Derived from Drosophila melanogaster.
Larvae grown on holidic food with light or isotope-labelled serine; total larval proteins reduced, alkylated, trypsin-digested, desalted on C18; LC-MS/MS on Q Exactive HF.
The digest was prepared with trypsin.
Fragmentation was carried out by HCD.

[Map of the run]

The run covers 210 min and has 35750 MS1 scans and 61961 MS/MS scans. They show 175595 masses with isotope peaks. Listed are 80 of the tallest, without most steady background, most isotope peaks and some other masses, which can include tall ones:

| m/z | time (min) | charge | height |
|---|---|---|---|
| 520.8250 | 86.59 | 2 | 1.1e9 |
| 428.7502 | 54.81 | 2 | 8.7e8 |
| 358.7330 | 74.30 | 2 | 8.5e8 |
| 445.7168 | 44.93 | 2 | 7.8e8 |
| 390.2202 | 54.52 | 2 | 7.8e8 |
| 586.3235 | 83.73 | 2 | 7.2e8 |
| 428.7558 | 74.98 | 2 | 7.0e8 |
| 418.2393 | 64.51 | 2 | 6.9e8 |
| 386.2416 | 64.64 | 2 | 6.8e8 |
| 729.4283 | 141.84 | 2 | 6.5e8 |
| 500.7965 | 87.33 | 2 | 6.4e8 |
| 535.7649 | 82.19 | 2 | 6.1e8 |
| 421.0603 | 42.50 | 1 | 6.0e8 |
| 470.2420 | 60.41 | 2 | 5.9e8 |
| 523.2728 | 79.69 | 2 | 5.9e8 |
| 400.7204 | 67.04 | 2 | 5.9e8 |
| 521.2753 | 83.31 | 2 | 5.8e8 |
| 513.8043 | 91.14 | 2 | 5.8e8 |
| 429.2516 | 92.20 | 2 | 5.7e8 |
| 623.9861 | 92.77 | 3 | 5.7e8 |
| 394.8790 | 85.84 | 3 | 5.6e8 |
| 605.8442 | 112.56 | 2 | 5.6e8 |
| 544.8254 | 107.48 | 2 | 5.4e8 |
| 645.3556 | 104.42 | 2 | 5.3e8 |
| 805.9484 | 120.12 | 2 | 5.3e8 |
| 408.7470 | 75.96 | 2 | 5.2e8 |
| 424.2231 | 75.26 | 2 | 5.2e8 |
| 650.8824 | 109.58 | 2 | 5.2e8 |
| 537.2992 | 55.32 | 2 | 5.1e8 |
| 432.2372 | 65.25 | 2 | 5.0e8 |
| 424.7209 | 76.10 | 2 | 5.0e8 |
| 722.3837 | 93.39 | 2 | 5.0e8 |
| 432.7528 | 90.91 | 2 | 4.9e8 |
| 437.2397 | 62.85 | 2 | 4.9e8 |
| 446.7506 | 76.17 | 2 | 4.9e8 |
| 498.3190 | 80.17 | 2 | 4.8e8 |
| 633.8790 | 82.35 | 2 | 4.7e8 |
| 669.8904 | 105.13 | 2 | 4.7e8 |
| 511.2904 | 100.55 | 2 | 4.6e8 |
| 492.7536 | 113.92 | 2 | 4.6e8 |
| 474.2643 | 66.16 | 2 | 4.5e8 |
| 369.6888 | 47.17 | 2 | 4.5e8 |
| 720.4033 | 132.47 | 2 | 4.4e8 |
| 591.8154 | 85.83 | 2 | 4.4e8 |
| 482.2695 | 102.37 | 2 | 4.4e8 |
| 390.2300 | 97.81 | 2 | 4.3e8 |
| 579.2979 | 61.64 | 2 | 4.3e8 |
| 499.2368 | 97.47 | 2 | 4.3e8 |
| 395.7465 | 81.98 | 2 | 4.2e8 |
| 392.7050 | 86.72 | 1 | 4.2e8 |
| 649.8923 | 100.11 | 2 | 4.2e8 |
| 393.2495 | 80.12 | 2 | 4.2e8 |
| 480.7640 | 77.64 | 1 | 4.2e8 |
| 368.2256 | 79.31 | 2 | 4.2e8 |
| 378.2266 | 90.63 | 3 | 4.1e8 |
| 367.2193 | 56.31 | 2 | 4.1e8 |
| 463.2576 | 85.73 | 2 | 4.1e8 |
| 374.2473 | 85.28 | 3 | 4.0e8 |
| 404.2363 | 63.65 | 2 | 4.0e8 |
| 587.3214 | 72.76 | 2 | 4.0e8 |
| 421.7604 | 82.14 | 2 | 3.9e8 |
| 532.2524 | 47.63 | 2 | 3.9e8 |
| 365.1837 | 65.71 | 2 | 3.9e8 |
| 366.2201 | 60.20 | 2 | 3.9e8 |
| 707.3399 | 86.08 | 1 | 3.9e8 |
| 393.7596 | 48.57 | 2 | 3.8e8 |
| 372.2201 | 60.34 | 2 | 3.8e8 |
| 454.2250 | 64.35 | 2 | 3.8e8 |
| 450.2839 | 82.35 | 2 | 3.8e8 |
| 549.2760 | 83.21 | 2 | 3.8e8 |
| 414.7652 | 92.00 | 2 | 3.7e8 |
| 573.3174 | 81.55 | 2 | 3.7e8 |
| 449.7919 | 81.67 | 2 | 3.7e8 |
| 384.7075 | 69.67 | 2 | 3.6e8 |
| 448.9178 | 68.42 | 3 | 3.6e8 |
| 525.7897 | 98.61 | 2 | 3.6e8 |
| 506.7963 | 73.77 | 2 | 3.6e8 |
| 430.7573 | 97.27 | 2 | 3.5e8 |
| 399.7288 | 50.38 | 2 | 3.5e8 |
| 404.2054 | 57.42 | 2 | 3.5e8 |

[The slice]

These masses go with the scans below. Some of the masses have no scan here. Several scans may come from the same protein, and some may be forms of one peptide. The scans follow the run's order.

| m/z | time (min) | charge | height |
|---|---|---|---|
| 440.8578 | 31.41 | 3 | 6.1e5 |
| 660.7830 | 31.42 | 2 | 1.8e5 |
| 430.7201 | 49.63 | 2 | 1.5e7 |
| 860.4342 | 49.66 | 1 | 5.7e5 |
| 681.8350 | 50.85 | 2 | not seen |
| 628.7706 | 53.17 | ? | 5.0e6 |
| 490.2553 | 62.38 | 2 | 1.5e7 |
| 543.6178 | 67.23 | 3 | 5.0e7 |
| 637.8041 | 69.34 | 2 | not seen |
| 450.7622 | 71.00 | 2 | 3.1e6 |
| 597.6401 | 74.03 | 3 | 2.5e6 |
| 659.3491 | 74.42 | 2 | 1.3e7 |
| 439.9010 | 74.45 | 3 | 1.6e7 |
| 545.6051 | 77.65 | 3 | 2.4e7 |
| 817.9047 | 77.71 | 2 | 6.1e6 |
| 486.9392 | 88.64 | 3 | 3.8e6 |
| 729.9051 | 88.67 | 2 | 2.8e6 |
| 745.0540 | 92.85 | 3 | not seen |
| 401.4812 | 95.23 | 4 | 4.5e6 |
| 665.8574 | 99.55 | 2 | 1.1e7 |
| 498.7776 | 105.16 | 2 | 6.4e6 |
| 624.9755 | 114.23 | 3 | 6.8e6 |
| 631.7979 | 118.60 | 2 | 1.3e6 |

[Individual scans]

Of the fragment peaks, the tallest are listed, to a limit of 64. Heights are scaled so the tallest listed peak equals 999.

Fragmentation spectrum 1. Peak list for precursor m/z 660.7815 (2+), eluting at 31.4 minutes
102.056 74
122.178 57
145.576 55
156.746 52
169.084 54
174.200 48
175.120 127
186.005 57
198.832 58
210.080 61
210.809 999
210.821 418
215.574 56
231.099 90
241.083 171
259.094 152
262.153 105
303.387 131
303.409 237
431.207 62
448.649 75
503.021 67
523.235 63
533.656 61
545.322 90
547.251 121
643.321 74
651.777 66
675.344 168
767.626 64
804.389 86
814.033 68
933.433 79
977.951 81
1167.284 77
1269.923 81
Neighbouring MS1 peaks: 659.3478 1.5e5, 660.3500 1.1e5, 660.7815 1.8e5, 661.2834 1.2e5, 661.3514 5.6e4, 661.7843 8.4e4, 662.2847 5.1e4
Peptide call: EEEEEKENER 99%
From: Mitochondrial import inner membrane translocase subunit TIM50-C (ttm50, Q9W4V8)
Fragment matches:
102.056 74 a1
122.178 57 ?
145.576 55 ?
156.746 52 ?
169.084 54 ?
174.200 48 ?
175.120 127 y1
186.005 57 ?
198.832 58 ?
210.080 61 ?
210.809 999 ?
210.821 418 ?
215.574 56 ?
231.099 90 a2
241.083 171 b2-18
259.094 152 b2
262.153 105 ?
303.387 131 ?
303.409 237 ?
431.207 62 ?
448.649 75 ?
503.021 67 ?
523.235 63 ?
533.656 61 ?
545.322 90 ?
547.251 121 y4
643.321 74 ?
651.777 66 precursor-18^2
675.344 168 y5
767.626 64 ?
804.389 86 y6
814.033 68 ?
933.433 79 y7
977.951 81 ?
1167.284 77 ?
1269.923 81 ?

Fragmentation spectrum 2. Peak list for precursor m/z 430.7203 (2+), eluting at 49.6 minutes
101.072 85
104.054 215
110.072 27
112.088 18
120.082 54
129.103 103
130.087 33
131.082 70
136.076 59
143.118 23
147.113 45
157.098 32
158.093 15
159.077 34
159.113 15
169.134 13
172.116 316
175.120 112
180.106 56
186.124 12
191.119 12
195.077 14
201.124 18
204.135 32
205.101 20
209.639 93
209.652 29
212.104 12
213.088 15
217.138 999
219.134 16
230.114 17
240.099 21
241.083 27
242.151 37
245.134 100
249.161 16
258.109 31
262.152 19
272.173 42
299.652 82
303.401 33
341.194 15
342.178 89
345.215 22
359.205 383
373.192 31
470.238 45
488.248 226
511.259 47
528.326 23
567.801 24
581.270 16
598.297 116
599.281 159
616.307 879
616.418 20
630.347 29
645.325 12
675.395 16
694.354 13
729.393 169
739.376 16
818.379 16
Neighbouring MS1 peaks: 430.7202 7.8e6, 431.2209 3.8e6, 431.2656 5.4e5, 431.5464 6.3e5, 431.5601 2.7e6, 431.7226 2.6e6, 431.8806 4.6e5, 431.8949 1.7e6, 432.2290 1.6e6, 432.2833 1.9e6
Peptide call: MIQEPSR 99%
From: Mitochondrial import inner membrane translocase subunit TIM50-C (ttm50, Q9W4V8)
Fragment matches:
101.072 85 Imm-Q
104.054 215 Imm-M
110.072 27 ?
112.088 18 Imm-R-17
120.082 54 ?
129.103 103 ?
130.087 33 ?
131.082 70 ?
136.076 59 ?
143.118 23 ?
147.113 45 ?
157.098 32 ?
158.093 15 y1-17
159.077 34 ?
159.113 15 ?
169.134 13 ?
172.116 316 ?
175.120 112 y1
180.106 56 ?
186.124 12 ?
191.119 12 ?
195.077 14 ?
201.124 18 ?
204.135 32 ?
205.101 20 ?
209.639 93 ?
209.652 29 ?
212.104 12 ?
213.088 15 ?
217.138 999 a2
219.134 16 ?
230.114 17 internal QE-28
240.099 21 internal QE-18
241.083 27 ?
242.151 37 internal IQ
245.134 100 b2
249.161 16 ?
258.109 31 internal QE
262.152 19 y2
272.173 42 ?
299.652 82 y5-18^2
303.401 33 ?
341.194 15 y3-18
342.178 89 y3-17
345.215 22 ?
359.205 383 y3
373.192 31 b3
470.238 45 y4-18
488.248 226 y4
511.259 47 ?
528.326 23 ?
567.801 24 ?
581.270 16 ?
598.297 116 y5-18
599.281 159 ?
616.307 879 y5
616.418 20 ?
630.347 29 ?
645.325 12 ?
675.395 16 ?
694.354 13 ?
729.393 169 y6
739.376 16 ?
818.379 16 ?

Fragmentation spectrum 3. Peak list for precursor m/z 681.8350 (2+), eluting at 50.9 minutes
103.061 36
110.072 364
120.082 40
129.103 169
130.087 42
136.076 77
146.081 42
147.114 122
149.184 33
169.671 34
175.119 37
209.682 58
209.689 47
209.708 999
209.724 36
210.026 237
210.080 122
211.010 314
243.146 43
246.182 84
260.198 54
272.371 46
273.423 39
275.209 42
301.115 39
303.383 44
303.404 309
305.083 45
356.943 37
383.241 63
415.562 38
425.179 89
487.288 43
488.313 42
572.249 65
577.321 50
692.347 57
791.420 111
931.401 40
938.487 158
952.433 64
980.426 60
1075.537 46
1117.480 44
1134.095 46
Peptide call: DATHFVDGHHVK 99%
From: Mitochondrial import inner membrane translocase subunit TIM50-C (ttm50, Q9W4V8)
Fragment matches:
103.061 36 ?
110.072 364 Imm-H
120.082 40 Imm-F
129.103 169 y1-18
130.087 42 y1-17
136.076 77 ?
146.081 42 ?
147.114 122 y1
149.184 33 ?
169.671 34 ?
175.119 37 ?
209.682 58 ?
209.689 47 ?
209.708 999 ?
209.724 36 ?
210.026 237 ?
210.080 122 ?
211.010 314 ?
243.146 43 ?
246.182 84 y2
260.198 54 ?
272.371 46 ?
273.423 39 ?
275.209 42 ?
301.115 39 ?
303.383 44 ?
303.404 309 ?
305.083 45 ?
356.943 37 ?
383.241 63 y3
415.562 38 ?
425.179 89 b4
487.288 43 ?
488.313 42 ?
572.249 65 b5
577.321 50 y5
692.347 57 y6
791.420 111 y7
931.401 40 ?
938.487 158 y8
952.433 64 a9
980.426 60 b9
1075.537 46 y9
1117.480 44 b10
1134.095 46 ?

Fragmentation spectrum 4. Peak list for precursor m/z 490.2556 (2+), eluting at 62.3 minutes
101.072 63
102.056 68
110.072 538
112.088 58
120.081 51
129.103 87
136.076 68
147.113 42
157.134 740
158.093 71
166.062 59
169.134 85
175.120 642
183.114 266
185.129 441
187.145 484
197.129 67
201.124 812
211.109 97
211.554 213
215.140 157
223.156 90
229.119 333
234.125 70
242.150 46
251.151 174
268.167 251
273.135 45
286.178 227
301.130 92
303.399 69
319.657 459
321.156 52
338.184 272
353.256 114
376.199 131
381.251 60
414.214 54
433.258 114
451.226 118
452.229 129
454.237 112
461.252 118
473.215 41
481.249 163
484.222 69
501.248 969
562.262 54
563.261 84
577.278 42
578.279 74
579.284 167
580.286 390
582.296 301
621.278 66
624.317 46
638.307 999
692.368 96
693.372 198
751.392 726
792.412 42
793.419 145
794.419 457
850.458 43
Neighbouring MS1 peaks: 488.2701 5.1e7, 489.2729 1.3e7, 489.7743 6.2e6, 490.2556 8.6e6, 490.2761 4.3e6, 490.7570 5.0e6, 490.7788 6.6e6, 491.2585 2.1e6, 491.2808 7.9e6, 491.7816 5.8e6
Peptide call: EVLHYYR 99%
From: Mitochondrial import inner membrane translocase subunit TIM50-C (ttm50, Q9W4V8)
Fragment matches:
101.072 63 ?
102.056 68 a1
110.072 538 Imm-H
112.088 58 Imm-R-17
120.081 51 ?
129.103 87 ?
136.076 68 Imm-Y
147.113 42 ?
157.134 740 ?
158.093 71 y1-17
166.062 59 ?
169.134 85 ?
175.120 642 y1
183.114 266 ?
185.129 441 ?
187.145 484 ?
197.129 67 ?
201.124 812 a2
211.109 97 b2-18
211.554 213 ?
215.140 157 ?
223.156 90 internal LH-28
229.119 333 b2
234.125 70 ?
242.150 46 ?
251.151 174 internal LH
268.167 251 ?
273.135 45 internal HY-28
286.178 227 ?
301.130 92 internal HY
303.399 69 ?
319.657 459 y4^2
321.156 52 y2-17
338.184 272 y2
353.256 114 ?
376.199 131 y5^2
381.251 60 ?
414.214 54 internal LHY
433.258 114 ?
451.226 118 ?
452.229 129 ?
454.237 112 ?
461.252 118 b4-18
473.215 41 ?
481.249 163 precursor-18^2
484.222 69 y3-17
501.248 969 y3
562.262 54 ?
563.261 84 ?
577.278 42 internal LHYY
578.279 74 ?
579.284 167 ?
580.286 390 ?
582.296 301 ?
621.278 66 y4-17
624.317 46 b5-18
638.307 999 y4
692.368 96 ?
693.372 198 ?
751.392 726 y5
792.412 42 ?
793.419 145 ?
794.419 457 ?
850.458 43 y6

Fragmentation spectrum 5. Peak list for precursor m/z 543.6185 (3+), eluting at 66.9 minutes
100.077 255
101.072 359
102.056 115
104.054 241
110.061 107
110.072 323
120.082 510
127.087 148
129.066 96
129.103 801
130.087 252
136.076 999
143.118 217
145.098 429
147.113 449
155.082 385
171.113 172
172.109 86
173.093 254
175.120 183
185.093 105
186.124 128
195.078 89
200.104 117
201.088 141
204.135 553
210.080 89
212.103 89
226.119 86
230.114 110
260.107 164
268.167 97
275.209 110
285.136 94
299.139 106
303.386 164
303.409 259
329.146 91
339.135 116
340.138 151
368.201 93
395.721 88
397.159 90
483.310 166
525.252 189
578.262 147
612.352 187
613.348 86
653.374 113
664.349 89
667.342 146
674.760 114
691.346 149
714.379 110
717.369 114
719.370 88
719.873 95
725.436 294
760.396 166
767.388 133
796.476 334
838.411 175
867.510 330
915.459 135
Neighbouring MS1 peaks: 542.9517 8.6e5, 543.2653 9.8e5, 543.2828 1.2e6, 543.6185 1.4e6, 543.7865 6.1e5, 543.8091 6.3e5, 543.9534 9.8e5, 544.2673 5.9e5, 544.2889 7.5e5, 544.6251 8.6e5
Peptide call: KRPGVDHFLAEC(cam)AK picked at isotope +1 80%
From: Mitochondrial import inner membrane translocase subunit TIM50-C (ttm50, Q9W4V8), if the peptide is right
Fragment matches:
100.077 255 ?
101.072 359 ?
102.056 115 Imm-E
104.054 241 ?
110.061 107 ?
110.072 323 Imm-H
120.082 510 Imm-F
127.087 148 ?
129.066 96 ?
129.103 801 y1-18
130.087 252 y1-17
136.076 999 ?
143.118 217 ?
145.098 429 ?
147.113 449 y1
155.082 385 ?
171.113 172 ?
172.109 86 ?
173.093 254 ?
175.120 183 ?
185.093 105 ?
186.124 128 ?
195.078 89 ?
200.104 117 ?
201.088 141 ?
204.135 553 ?
210.080 89 ?
212.103 89 ?
226.119 86 ?
230.114 110 ?
260.107 164 ?
268.167 97 ?
275.209 110 ?
285.136 94 ?
299.139 106 ?
303.386 164 ?
303.409 259 ?
329.146 91 ?
339.135 116 ?
340.138 151 ?
368.201 93 ?
395.721 88 b7^2
397.159 90 ?
483.310 166 ?
525.252 189 ?
578.262 147 y5
612.352 187 ?
613.348 86 ?
653.374 113 b6
664.349 89 ?
667.342 146 ?
674.760 114 ?
691.346 149 y6
714.379 110 ?
717.369 114 ?
719.370 88 ?
719.873 95 ?
725.436 294 ?
760.396 166 ?
767.388 133 ?
796.476 334 ?
838.411 175 y7
867.510 330 ?
915.459 135 ?

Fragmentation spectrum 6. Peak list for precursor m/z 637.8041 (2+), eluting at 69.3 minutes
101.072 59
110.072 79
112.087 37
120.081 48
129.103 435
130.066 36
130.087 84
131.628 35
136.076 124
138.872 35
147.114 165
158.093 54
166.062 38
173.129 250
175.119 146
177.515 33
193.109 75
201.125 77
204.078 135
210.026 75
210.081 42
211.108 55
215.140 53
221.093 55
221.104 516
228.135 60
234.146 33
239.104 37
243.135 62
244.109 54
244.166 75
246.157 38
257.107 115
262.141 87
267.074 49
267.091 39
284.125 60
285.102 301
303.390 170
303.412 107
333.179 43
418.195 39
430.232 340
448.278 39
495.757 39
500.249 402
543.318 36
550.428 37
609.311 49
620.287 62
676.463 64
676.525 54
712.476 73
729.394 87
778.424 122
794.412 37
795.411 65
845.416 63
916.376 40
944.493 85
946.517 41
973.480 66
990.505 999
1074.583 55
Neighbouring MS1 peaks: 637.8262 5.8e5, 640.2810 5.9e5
Peptide call: M(ox)HPDNTFGLAR 98%
From: Mitochondrial import inner membrane translocase subunit TIM50-C (ttm50, Q9W4V8)
Fragment matches:
101.072 59 ?
110.072 79 Imm-H
112.087 37 Imm-R-17
120.081 48 Imm-F
129.103 435 ?
130.066 36 ?
130.087 84 ?
131.628 35 ?
136.076 124 ?
138.872 35 ?
147.114 165 ?
158.093 54 y1-17
166.062 38 ?
173.129 250 ?
175.119 146 y1
177.515 33 ?
193.109 75 ?
201.125 77 ?
204.078 135 ?
210.026 75 ?
210.081 42 ?
211.108 55 ?
215.140 53 ?
221.093 55 ?
221.104 516 b2-64
228.135 60 ?
234.146 33 ?
239.104 37 ?
243.135 62 ?
244.109 54 ?
244.166 75 ?
246.157 38 y2
257.107 115 a2
262.141 87 ?
267.074 49 ?
267.091 39 b2-18
284.125 60 ?
285.102 301 b2
303.390 170 ?
303.412 107 ?
333.179 43 ?
418.195 39 ?
430.232 340 ?
448.278 39 ?
495.757 39 y9^2
500.249 402 ?
543.318 36 ?
550.428 37 ?
609.311 49 ?
620.287 62 ?
676.463 64 ?
676.525 54 ?
712.476 73 ?
729.394 87 ?
778.424 122 y7
794.412 37 ?
795.411 65 ?
845.416 63 ?
916.376 40 b8
944.493 85 ?
946.517 41 ?
973.480 66 y9-17
990.505 999 y9
1074.583 55 ?

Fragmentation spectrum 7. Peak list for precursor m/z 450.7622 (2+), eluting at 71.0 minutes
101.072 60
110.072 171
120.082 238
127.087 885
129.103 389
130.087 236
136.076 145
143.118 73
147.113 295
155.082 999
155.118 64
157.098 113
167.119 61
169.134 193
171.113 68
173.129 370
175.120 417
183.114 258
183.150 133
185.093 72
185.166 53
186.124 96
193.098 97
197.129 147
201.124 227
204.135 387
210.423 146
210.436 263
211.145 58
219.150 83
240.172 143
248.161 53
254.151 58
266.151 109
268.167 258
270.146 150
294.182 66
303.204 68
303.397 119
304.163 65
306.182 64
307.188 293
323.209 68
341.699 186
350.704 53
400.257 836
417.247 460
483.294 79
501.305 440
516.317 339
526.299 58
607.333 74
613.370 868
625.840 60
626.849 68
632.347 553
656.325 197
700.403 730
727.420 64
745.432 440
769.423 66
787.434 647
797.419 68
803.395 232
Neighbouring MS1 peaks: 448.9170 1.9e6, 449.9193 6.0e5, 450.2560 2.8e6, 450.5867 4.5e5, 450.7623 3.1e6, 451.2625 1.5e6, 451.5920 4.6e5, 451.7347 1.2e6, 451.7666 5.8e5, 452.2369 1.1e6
Peptide call: LSSPVLER 99%
From: HDC05827 (Dmel\CG34228, Q6IGN6)
Fragment matches:
101.072 60 ?
110.072 171 ?
120.082 238 ?
127.087 885 ?
129.103 389 ?
130.087 236 ?
136.076 145 ?
143.118 73 ?
147.113 295 ?
155.082 999 ?
155.118 64 ?
157.098 113 ?
167.119 61 ?
169.134 193 ?
171.113 68 ?
173.129 370 a2
175.120 417 y1
183.114 258 b2-18
183.150 133 ?
185.093 72 ?
185.166 53 ?
186.124 96 ?
193.098 97 ?
197.129 147 ?
201.124 227 b2
204.135 387 ?
210.423 146 ?
210.436 263 ?
211.145 58 ?
219.150 83 ?
240.172 143 ?
248.161 53 ?
254.151 58 ?
266.151 109 ?
268.167 258 ?
270.146 150 b3-18
294.182 66 ?
303.204 68 ?
303.397 119 ?
304.163 65 y2
306.182 64 ?
307.188 293 y5^2
323.209 68 ?
341.699 186 y6-18^2
350.704 53 y6^2
400.257 836 ?
417.247 460 y3
483.294 79 ?
501.305 440 ?
516.317 339 y4
526.299 58 ?
607.333 74 ?
613.370 868 y5
625.840 60 ?
626.849 68 ?
632.347 553 ?
656.325 197 ?
700.403 730 y6
727.420 64 ?
745.432 440 ?
769.423 66 y7-18
787.434 647 y7
797.419 68 ?
803.395 232 ?

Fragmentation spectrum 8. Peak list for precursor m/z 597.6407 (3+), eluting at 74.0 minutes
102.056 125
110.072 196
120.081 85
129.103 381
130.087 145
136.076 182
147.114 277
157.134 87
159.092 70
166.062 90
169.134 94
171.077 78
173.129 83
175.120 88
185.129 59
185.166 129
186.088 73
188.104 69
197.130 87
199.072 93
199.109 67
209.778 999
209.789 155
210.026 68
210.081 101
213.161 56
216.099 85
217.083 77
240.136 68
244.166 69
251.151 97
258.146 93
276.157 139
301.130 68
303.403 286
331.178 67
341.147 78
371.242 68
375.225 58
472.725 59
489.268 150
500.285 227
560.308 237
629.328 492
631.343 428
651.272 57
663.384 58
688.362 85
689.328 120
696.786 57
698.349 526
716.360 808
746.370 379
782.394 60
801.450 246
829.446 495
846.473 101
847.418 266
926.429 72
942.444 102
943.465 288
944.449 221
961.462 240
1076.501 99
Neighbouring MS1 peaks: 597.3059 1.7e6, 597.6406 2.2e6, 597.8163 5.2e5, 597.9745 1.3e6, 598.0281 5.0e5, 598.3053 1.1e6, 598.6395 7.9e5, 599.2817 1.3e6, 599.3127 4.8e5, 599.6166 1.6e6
Peptide call: RLTEESLNTDAANVEK picked at isotope +1 99%
From: HDC05827 (Dmel\CG34228, Q6IGN6)
Fragment matches:
102.056 125 Imm-E
110.072 196 ?
120.081 85 ?
129.103 381 y1-18
130.087 145 y1-17
136.076 182 ?
147.114 277 y1
157.134 87 ?
159.092 70 ?
166.062 90 ?
169.134 94 ?
171.077 78 ?
173.129 83 ?
175.120 88 ?
185.129 59 ?
185.166 129 ?
186.088 73 internal AN
188.104 69 internal NT-28
197.130 87 ?
199.072 93 internal ES-18
199.109 67 ?
209.778 999 ?
209.789 155 ?
210.026 68 ?
210.081 101 ?
213.161 56 ?
216.099 85 internal NT
217.083 77 internal ES
240.136 68 ?
244.166 69 ?
251.151 97 ?
258.146 93 y2-18
276.157 139 y2
301.130 68 ?
303.403 286 ?
331.178 67 ?
341.147 78 ?
371.242 68 b3
375.225 58 y3
472.725 59 y9-17^2
489.268 150 y4
500.285 227 b4
560.308 237 y5
629.328 492 b5
631.343 428 y6
651.272 57 ?
663.384 58 ?
688.362 85 a6
689.328 120 ?
696.786 57 ?
698.349 526 b6-18
716.360 808 b6
746.370 379 y7
782.394 60 ?
801.450 246 a7
829.446 495 b7
846.473 101 ?
847.418 266 y8
926.429 72 ?
942.444 102 ?
943.465 288 ?
944.449 221 ?
961.462 240 y9
1076.501 99 ?

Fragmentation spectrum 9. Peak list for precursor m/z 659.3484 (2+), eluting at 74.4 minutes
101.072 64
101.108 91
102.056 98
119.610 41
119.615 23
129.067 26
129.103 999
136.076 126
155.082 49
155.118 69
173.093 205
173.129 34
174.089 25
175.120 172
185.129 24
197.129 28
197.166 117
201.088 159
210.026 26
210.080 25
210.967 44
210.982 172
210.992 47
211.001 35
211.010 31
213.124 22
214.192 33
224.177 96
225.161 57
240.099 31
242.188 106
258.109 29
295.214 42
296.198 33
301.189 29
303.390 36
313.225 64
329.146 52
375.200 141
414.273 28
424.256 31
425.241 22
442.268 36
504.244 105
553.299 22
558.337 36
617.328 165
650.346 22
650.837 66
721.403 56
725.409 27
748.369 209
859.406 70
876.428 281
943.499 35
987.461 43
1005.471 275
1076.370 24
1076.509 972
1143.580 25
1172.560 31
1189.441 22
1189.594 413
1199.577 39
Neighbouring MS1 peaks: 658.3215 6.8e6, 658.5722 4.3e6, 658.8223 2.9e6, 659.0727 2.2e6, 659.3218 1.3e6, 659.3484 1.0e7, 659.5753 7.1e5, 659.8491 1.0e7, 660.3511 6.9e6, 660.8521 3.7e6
Peptide call: KLAEQMLEAER 99%
From: Mitochondrial import inner membrane translocase subunit TIM50-C (ttm50, Q9W4V8)
Fragment matches:
101.072 64 Imm-Q
101.108 91 a1
102.056 98 Imm-E
119.610 41 ?
119.615 23 ?
129.067 26 ?
129.103 999 ?
136.076 126 ?
155.082 49 ?
155.118 69 ?
173.093 205 internal AE-28
173.129 34 ?
174.089 25 ?
175.120 172 y1
185.129 24 internal LA
197.129 28 ?
197.166 117 ?
201.088 159 internal AE
210.026 26 ?
210.080 25 ?
210.967 44 ?
210.982 172 ?
210.992 47 ?
211.001 35 ?
211.010 31 ?
213.124 22 ?
214.192 33 a2
224.177 96 b2-18
225.161 57 b2-17
240.099 31 internal EQ-18
242.188 106 b2
258.109 29 internal EQ
295.214 42 b3-18
296.198 33 b3-17
301.189 29 ?
303.390 36 ?
313.225 64 b3
329.146 52 internal AEQ
375.200 141 y3
414.273 28 a4
424.256 31 b4-18
425.241 22 b4-17
442.268 36 b4
504.244 105 y4
553.299 22 b5-17
558.337 36 ?
617.328 165 y5
650.346 22 precursor-18^2
650.837 66 precursor-17^2
721.403 56 ?
725.409 27 ?
748.369 209 y6
859.406 70 y7-17
876.428 281 y7
943.499 35 b8
987.461 43 y8-18
1005.471 275 y8
1076.370 24 ?
1076.509 972 y9
1143.580 25 b10
1172.560 31 y10-17
1189.441 22 ?
1189.594 413 y10
1199.577 39 ?

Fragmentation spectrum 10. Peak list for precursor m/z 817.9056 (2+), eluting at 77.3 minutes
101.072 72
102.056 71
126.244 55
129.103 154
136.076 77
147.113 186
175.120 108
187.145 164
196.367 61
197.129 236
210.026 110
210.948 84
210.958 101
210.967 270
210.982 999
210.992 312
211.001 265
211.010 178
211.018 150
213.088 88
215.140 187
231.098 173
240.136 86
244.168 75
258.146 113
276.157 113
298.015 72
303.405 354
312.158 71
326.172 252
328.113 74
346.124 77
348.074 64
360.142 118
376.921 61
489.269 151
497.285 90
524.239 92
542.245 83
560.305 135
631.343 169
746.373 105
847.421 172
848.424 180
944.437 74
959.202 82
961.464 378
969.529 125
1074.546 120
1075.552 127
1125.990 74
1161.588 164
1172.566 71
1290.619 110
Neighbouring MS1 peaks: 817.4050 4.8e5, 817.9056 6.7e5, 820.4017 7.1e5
Peptide call: LTEESLNTDAANVEK picked at isotope +1 99%
From: HDC05827 (Dmel\CG34228, Q6IGN6)
Fragment matches:
101.072 72 ?
102.056 71 Imm-E
126.244 55 ?
129.103 154 y1-18
136.076 77 ?
147.113 186 y1
175.120 108 ?
187.145 164 a2
196.367 61 ?
197.129 236 b2-18
210.026 110 ?
210.948 84 ?
210.958 101 ?
210.967 270 ?
210.982 999 ?
210.992 312 ?
211.001 265 ?
211.010 178 ?
211.018 150 ?
213.088 88 ?
215.140 187 b2
231.098 173 ?
240.136 86 ?
244.168 75 ?
258.146 113 y2-18
276.157 113 y2
298.015 72 ?
303.405 354 ?
312.158 71 ?
326.172 252 b3-18
328.113 74 internal EES-18
346.124 77 internal EES
348.074 64 ?
360.142 118 internal TEE
376.921 61 ?
489.269 151 y4
497.285 90 ?
524.239 92 ?
542.245 83 b5-18
560.305 135 y5
631.343 169 y6
746.373 105 y7
847.421 172 y8
848.424 180 y8 M+1
944.437 74 y9-17
959.202 82 ?
961.464 378 y9
969.529 125 ?
1074.546 120 y10
1075.552 127 y10 M+1
1125.990 74 ?
1161.588 164 y11
1172.566 71 ?
1290.619 110 y12

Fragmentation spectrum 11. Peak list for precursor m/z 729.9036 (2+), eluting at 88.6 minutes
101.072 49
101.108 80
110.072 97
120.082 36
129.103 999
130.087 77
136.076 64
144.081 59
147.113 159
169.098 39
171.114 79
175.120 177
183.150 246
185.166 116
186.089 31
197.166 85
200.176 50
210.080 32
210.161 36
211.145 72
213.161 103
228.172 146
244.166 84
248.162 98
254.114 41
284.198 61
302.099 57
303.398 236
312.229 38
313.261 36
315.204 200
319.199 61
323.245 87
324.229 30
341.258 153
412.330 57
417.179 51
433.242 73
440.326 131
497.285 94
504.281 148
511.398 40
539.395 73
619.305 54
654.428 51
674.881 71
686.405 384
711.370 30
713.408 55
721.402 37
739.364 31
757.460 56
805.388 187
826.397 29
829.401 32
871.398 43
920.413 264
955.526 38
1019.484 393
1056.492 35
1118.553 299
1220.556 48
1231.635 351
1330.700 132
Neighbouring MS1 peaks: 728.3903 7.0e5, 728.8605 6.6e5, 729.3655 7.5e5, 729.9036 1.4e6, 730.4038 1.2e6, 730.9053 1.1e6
Peptide call: KVIVVDWDANATK 99%
From: Mitochondrial import inner membrane translocase subunit TIM50-C (ttm50, Q9W4V8)
Fragment matches:
101.072 49 ?
101.108 80 a1
110.072 97 ?
120.082 36 ?
129.103 999 y1-18
130.087 77 y1-17
136.076 64 ?
144.081 59 ?
147.113 159 y1
169.098 39 ?
171.114 79 ?
175.120 177 ?
183.150 246 ?
185.166 116 internal VI-28
186.089 31 internal AN
197.166 85 ?
200.176 50 a2
210.080 32 ?
210.161 36 b2-18
211.145 72 b2-17
213.161 103 internal VI
228.172 146 b2
244.166 84 ?
248.162 98 y2
254.114 41 ?
284.198 61 ?
302.099 57 ?
303.398 236 ?
312.229 38 internal VIV
313.261 36 a3
315.204 200 ?
319.199 61 y3
323.245 87 b3-18
324.229 30 b3-17
341.258 153 b3
412.330 57 a4
417.179 51 ?
433.242 73 y4
440.326 131 b4
497.285 94 ?
504.281 148 y5
511.398 40 a5
539.395 73 b5
619.305 54 y6
654.428 51 b6
674.881 71 ?
686.405 384 ?
711.370 30 ?
713.408 55 ?
721.402 37 ?
739.364 31 ?
757.460 56 ?
805.388 187 y7
826.397 29 ?
829.401 32 ?
871.398 43 ?
920.413 264 y8
955.526 38 b8
1019.484 393 y9
1056.492 35 ?
1118.553 299 y10
1220.556 48 ?
1231.635 351 y11
1330.700 132 y12

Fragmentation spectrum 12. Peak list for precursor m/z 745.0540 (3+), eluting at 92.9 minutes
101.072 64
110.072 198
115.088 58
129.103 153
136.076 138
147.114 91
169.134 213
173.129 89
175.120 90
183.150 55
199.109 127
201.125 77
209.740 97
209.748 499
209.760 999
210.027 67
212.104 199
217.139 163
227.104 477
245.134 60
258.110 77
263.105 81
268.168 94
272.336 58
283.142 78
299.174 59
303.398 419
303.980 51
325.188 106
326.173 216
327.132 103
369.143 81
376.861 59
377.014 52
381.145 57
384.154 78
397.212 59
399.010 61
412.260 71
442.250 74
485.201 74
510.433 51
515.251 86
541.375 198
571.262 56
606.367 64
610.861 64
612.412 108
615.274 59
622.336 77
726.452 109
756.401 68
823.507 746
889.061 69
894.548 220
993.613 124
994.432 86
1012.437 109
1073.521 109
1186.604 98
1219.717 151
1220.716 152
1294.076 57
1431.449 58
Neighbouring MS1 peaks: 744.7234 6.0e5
Peptide call: QEAGATGPNDAPEVAPNAPLLAK picked at isotope +2 90%
From: Mitochondrial import inner membrane translocase subunit TIM50-C (ttm50, Q9W4V8)
Fragment matches:
101.072 64 a1
110.072 198 ?
115.088 58 ?
129.103 153 y1-18
136.076 138 ?
147.114 91 y1
169.134 213 ?
173.129 89 ?
175.120 90 ?
183.150 55 ?
199.109 127 ?
201.125 77 y2-17
209.740 97 ?
209.748 499 ?
209.760 999 ?
210.027 67 ?
212.104 199 ?
217.139 163 ?
227.104 477 ?
245.134 60 ?
258.110 77 b2
263.105 81 ?
268.168 94 internal VAP
272.336 58 ?
283.142 78 internal APN
299.174 59 ?
303.398 419 ?
303.980 51 ?
325.188 106 ?
326.173 216 internal PEV
327.132 103 internal PND
369.143 81 b4-17
376.861 59 ?
377.014 52 ?
381.145 57 ?
384.154 78 internal GPND
397.212 59 internal APEV
399.010 61 ?
412.260 71 y8^2
442.250 74 ?
485.201 74 ?
510.433 51 ?
515.251 86 ?
541.375 198 y5
571.262 56 ?
606.367 64 internal PNAPLL
610.861 64 ?
612.412 108 y6
615.274 59 b7
622.336 77 ?
726.452 109 y7
756.401 68 ?
823.507 746 y8
889.061 69 ?
894.548 220 y9
993.613 124 y10
994.432 86 b11-18
1012.437 109 b11
1073.521 109 ?
1186.604 98 ?
1219.717 151 y12
1220.716 152 y12 M+1
1294.076 57 ?
1431.449 58 ?

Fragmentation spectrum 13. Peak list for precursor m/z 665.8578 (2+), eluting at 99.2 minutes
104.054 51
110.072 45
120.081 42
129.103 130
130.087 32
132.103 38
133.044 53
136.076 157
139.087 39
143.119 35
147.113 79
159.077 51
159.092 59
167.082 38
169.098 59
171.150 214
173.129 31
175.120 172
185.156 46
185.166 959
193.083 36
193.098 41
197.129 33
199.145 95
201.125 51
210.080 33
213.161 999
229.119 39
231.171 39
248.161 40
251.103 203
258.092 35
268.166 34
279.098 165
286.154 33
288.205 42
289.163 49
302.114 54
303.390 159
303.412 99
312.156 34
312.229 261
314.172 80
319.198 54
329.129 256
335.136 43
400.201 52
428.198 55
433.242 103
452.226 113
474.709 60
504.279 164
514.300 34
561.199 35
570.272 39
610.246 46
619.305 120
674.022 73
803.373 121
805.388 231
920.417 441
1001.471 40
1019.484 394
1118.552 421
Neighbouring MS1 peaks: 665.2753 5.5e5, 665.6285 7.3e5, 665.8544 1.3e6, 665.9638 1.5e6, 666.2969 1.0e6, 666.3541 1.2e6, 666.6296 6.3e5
Compared with scan 11, the neutral mass is about 128.09 Da lighter. Recurring here: that scan's y3, y4, y5, y6, y7, y8, y9 and y10. Moved by the same mass: scan 11's b3 to 213.161 (b2 here), b4 to 312.229 (b3 here).
Peptide call: VIVVDWDANATK 99%
From: Mitochondrial import inner membrane translocase subunit TIM50-C (ttm50, Q9W4V8)
Fragment matches:
104.054 51 ?
110.072 45 ?
120.081 42 ?
129.103 130 y1-18
130.087 32 y1-17
132.103 38 ?
133.044 53 ?
136.076 157 ?
139.087 39 ?
143.119 35 ?
147.113 79 y1
159.077 51 ?
159.092 59 Imm-W
167.082 38 ?
169.098 59 ?
171.150 214 internal VV-28
173.129 31 ?
175.120 172 ?
185.156 46 ?
185.166 959 a2
193.083 36 ?
193.098 41 ?
197.129 33 ?
199.145 95 internal VV
201.125 51 ?
210.080 33 ?
213.161 999 b2
229.119 39 ?
231.171 39 ?
248.161 40 y2
251.103 203 ?
258.092 35 ?
268.166 34 ?
279.098 165 ?
286.154 33 ?
288.205 42 ?
289.163 49 ?
302.114 54 internal DW
303.390 159 ?
303.412 99 ?
312.156 34 ?
312.229 261 b3
314.172 80 internal VVD
319.198 54 y3
329.129 256 ?
335.136 43 ?
400.201 52 ?
428.198 55 ?
433.242 103 y4
452.226 113 ?
474.709 60 ?
504.279 164 y5
514.300 34 ?
561.199 35 ?
570.272 39 ?
610.246 46 ?
619.305 120 y6
674.022 73 ?
803.373 121 ?
805.388 231 y7
920.417 441 y8
1001.471 40 y9-18
1019.484 394 y9
1118.552 421 y10

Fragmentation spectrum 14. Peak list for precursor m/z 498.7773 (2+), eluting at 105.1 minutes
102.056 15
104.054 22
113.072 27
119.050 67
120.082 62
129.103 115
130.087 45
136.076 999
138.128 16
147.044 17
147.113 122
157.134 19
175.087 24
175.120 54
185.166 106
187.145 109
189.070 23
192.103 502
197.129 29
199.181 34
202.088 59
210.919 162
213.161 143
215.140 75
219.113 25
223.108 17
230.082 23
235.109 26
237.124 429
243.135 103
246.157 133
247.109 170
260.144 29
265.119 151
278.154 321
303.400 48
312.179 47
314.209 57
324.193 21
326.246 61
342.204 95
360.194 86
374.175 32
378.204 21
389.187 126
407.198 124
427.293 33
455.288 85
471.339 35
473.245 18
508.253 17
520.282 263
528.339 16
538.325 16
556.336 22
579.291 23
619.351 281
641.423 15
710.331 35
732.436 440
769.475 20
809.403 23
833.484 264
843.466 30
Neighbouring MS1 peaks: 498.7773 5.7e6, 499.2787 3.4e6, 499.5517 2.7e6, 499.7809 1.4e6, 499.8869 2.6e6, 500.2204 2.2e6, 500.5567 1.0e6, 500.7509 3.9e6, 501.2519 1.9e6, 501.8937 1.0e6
Peptide call: YTLVLEMK 99%
From: Mitochondrial import inner membrane translocase subunit TIM50-C (ttm50, Q9W4V8)
Fragment matches:
102.056 15 Imm-E
104.054 22 Imm-M
113.072 27 ?
119.050 67 ?
120.082 62 ?
129.103 115 y1-18
130.087 45 y1-17
136.076 999 Imm-Y
138.128 16 ?
147.044 17 ?
147.113 122 y1
157.134 19 ?
175.087 24 ?
175.120 54 ?
185.166 106 internal LV-28
187.145 109 internal TL-28
189.070 23 ?
192.103 502 ?
197.129 29 internal TL-18
199.181 34 ?
202.088 59 ?
210.919 162 ?
213.161 143 internal LV
215.140 75 internal TL
219.113 25 ?
223.108 17 ?
230.082 23 ?
235.109 26 ?
237.124 429 a2
243.135 103 internal LE
246.157 133 ?
247.109 170 b2-18
260.144 29 y2-18
265.119 151 b2
278.154 321 y2
303.400 48 ?
312.179 47 ?
314.209 57 internal TLV
324.193 21 internal VLE-18
326.246 61 internal LVL
342.204 95 internal VLE
360.194 86 b3-18
374.175 32 internal LEM
378.204 21 b3
389.187 126 y3-18
407.198 124 y3
427.293 33 internal TLVL
455.288 85 internal LVLE
471.339 35 ?
473.245 18 internal VLEM
508.253 17 ?
520.282 263 y4
528.339 16 ?
538.325 16 ?
556.336 22 ?
579.291 23 ?
619.351 281 y5
641.423 15 ?
710.331 35 ?
732.436 440 y6
769.475 20 ?
809.403 23 ?
833.484 264 y7
843.466 30 ?

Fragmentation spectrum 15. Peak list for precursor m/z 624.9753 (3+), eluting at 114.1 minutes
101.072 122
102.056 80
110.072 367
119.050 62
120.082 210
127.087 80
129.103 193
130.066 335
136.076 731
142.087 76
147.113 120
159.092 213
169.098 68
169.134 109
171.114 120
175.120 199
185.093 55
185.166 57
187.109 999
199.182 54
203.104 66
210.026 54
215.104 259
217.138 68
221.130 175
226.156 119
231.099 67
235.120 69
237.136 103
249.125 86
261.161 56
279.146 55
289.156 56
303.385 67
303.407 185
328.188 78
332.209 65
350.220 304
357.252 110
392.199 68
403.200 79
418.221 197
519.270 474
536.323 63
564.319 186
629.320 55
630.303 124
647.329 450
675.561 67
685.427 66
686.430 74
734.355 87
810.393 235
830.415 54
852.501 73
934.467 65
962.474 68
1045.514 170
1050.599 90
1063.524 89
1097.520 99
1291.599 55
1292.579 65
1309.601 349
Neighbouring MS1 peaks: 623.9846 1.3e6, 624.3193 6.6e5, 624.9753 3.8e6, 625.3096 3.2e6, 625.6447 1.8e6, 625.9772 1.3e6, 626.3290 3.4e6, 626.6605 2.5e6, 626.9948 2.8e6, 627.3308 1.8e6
Peptide call: DVLVHPDWTYQTGWR 99%
From: Mitochondrial import inner membrane translocase subunit TIM50-C (ttm50, Q9W4V8) (or a close relative)
Fragment matches:
101.072 122 Imm-Q
102.056 80 ?
110.072 367 Imm-H
119.050 62 ?
120.082 210 ?
127.087 80 ?
129.103 193 ?
130.066 335 ?
136.076 731 Imm-Y
142.087 76 ?
147.113 120 ?
159.092 213 Imm-W
169.098 68 ?
169.134 109 ?
171.114 120 ?
175.120 199 y1
185.093 55 ?
185.166 57 ?
187.109 999 a2
199.182 54 ?
203.104 66 ?
210.026 54 ?
215.104 259 b2
217.138 68 ?
221.130 175 ?
226.156 119 ?
231.099 67 ?
235.120 69 internal HP
237.136 103 internal VH
249.125 86 ?
261.161 56 ?
279.146 55 ?
289.156 56 ?
303.385 67 ?
303.407 185 ?
328.188 78 b3
332.209 65 ?
350.220 304 internal LVH
357.252 110 ?
392.199 68 ?
403.200 79 ?
418.221 197 y3
519.270 474 y4
536.323 63 a5
564.319 186 b5
629.320 55 y5-18
630.303 124 y5-17
647.329 450 y5
675.561 67 ?
685.427 66 ?
686.430 74 ?
734.355 87 ?
810.393 235 y6
830.415 54 ?
852.501 73 ?
934.467 65 ?
962.474 68 b8
1045.514 170 b9-18
1050.599 90 ?
1063.524 89 b9
1097.520 99 y8
1291.599 55 y10-18
1292.579 65 y10-17
1309.601 349 y10

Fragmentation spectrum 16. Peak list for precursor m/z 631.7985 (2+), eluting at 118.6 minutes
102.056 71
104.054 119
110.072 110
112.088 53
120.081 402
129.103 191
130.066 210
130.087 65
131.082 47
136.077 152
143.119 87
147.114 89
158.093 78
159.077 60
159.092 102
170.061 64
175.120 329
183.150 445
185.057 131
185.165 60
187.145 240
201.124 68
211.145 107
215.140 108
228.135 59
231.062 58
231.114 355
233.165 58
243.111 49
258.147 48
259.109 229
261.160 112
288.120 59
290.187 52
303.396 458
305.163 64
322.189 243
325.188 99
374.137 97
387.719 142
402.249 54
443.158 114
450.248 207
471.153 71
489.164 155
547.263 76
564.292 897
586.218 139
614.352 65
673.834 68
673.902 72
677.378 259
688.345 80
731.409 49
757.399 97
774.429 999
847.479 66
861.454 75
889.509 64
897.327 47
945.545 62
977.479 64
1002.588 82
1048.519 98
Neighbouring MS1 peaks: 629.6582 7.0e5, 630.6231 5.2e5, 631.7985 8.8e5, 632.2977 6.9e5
Peptide call: (pyro)-QFDDPINQFR 99%
From: Mitochondrial import inner membrane translocase subunit TIM50-C (ttm50, Q9W4V8)
Fragment matches:
102.056 71 ?
104.054 119 ?
110.072 110 ?
112.088 53 Imm-R-17
120.081 402 Imm-F
129.103 191 ?
130.066 210 ?
130.087 65 ?
131.082 47 ?
136.077 152 ?
143.119 87 ?
147.114 89 ?
158.093 78 y1-17
159.077 60 ?
159.092 102 ?
170.061 64 ?
175.120 329 y1
183.150 445 internal PI-28
185.057 131 ?
185.165 60 ?
187.145 240 ?
201.124 68 ?
211.145 107 internal PI
215.140 108 ?
228.135 59 internal IN
231.062 58 internal DD
231.114 355 a2
233.165 58 ?
243.111 49 internal NQ
258.147 48 ?
259.109 229 b2
261.160 112 ?
288.120 59 ?
290.187 52 ?
303.396 458 ?
305.163 64 y2-17
322.189 243 y2
325.188 99 internal PIN
374.137 97 b3
387.719 142 y6^2
402.249 54 ?
443.158 114 ?
450.248 207 y3
471.153 71 b4-18
489.164 155 b4
547.263 76 y4-17
564.292 897 y4
586.218 139 b5
614.352 65 ?
673.834 68 ?
673.902 72 ?
677.378 259 y5
688.345 80 ?
731.409 49 ?
757.399 97 y6-17
774.429 999 y6
847.479 66 ?
861.454 75 ?
889.509 64 ?
897.327 47 ?
945.545 62 ?
977.479 64 ?
1002.588 82 ?
1048.519 98 ?

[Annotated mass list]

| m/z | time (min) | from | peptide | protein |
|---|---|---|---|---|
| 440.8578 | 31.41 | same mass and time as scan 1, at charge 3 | EEEEEKENER | ttm50 |
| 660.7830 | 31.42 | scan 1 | EEEEEKENER | ttm50 |
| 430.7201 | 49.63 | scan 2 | MIQEPSR | ttm50 |
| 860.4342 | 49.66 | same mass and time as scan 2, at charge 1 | MIQEPSR | ttm50 |
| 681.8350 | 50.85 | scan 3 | DATHFVDGHHVK | ttm50 |
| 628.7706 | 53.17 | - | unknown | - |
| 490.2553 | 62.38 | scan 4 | EVLHYYR | ttm50 |
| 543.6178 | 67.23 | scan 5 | KRPGVDHFLAEC(cam)AK picked at isotope +1 (uncertain) | ttm50, if the peptide is right |
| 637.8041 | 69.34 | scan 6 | M(ox)HPDNTFGLAR | ttm50 |
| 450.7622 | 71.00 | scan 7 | LSSPVLER | HDC05827 (Q6IGN6) |
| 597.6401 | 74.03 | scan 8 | RLTEESLNTDAANVEK picked at isotope +1 | HDC05827 (Q6IGN6) |
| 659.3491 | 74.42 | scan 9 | KLAEQMLEAER | ttm50 |
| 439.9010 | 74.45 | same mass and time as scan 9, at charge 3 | KLAEQMLEAER | ttm50 |
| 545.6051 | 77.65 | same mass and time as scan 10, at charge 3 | LTEESLNTDAANVEK picked at isotope +1 | HDC05827 (Q6IGN6) |
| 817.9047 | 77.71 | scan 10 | LTEESLNTDAANVEK picked at isotope +1 | HDC05827 (Q6IGN6) |
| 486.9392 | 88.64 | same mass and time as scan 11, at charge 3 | KVIVVDWDANATK | ttm50 |
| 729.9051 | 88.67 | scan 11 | KVIVVDWDANATK | ttm50 |
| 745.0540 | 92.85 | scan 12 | QEAGATGPNDAPEVAPNAPLLAK picked at isotope +2 | ttm50 |
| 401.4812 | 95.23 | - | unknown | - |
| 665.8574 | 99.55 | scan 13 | VIVVDWDANATK | ttm50 |
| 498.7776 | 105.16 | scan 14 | YTLVLEMK | ttm50 |
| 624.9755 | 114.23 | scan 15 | DVLVHPDWTYQTGWR | ttm50 (or a close relative) |
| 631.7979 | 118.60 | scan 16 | (pyro)-QFDDPINQFR | ttm50 |

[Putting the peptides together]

- Scans 1, 2, 3, 4, 6, 9, 11, 12, 13, 14, 15 and 16: 12 peptides of Mitochondrial import inner membrane translocase subunit TIM50-C (ttm50, Q9W4V8). These scans cover residues 88-110, 131-140, 206-212, 229-251, 302-313, 324-347, 377-393 and 398-408 of its 428 residues. 1 of the peptides could also come from a close relative. Scan 5 may belong here too.
- Scans 7, 8 and 10: 3 peptides of HDC05827 (Dmel\CG34228, Q6IGN6). These scans cover residues 53-68 and 71-78 of its 88 residues.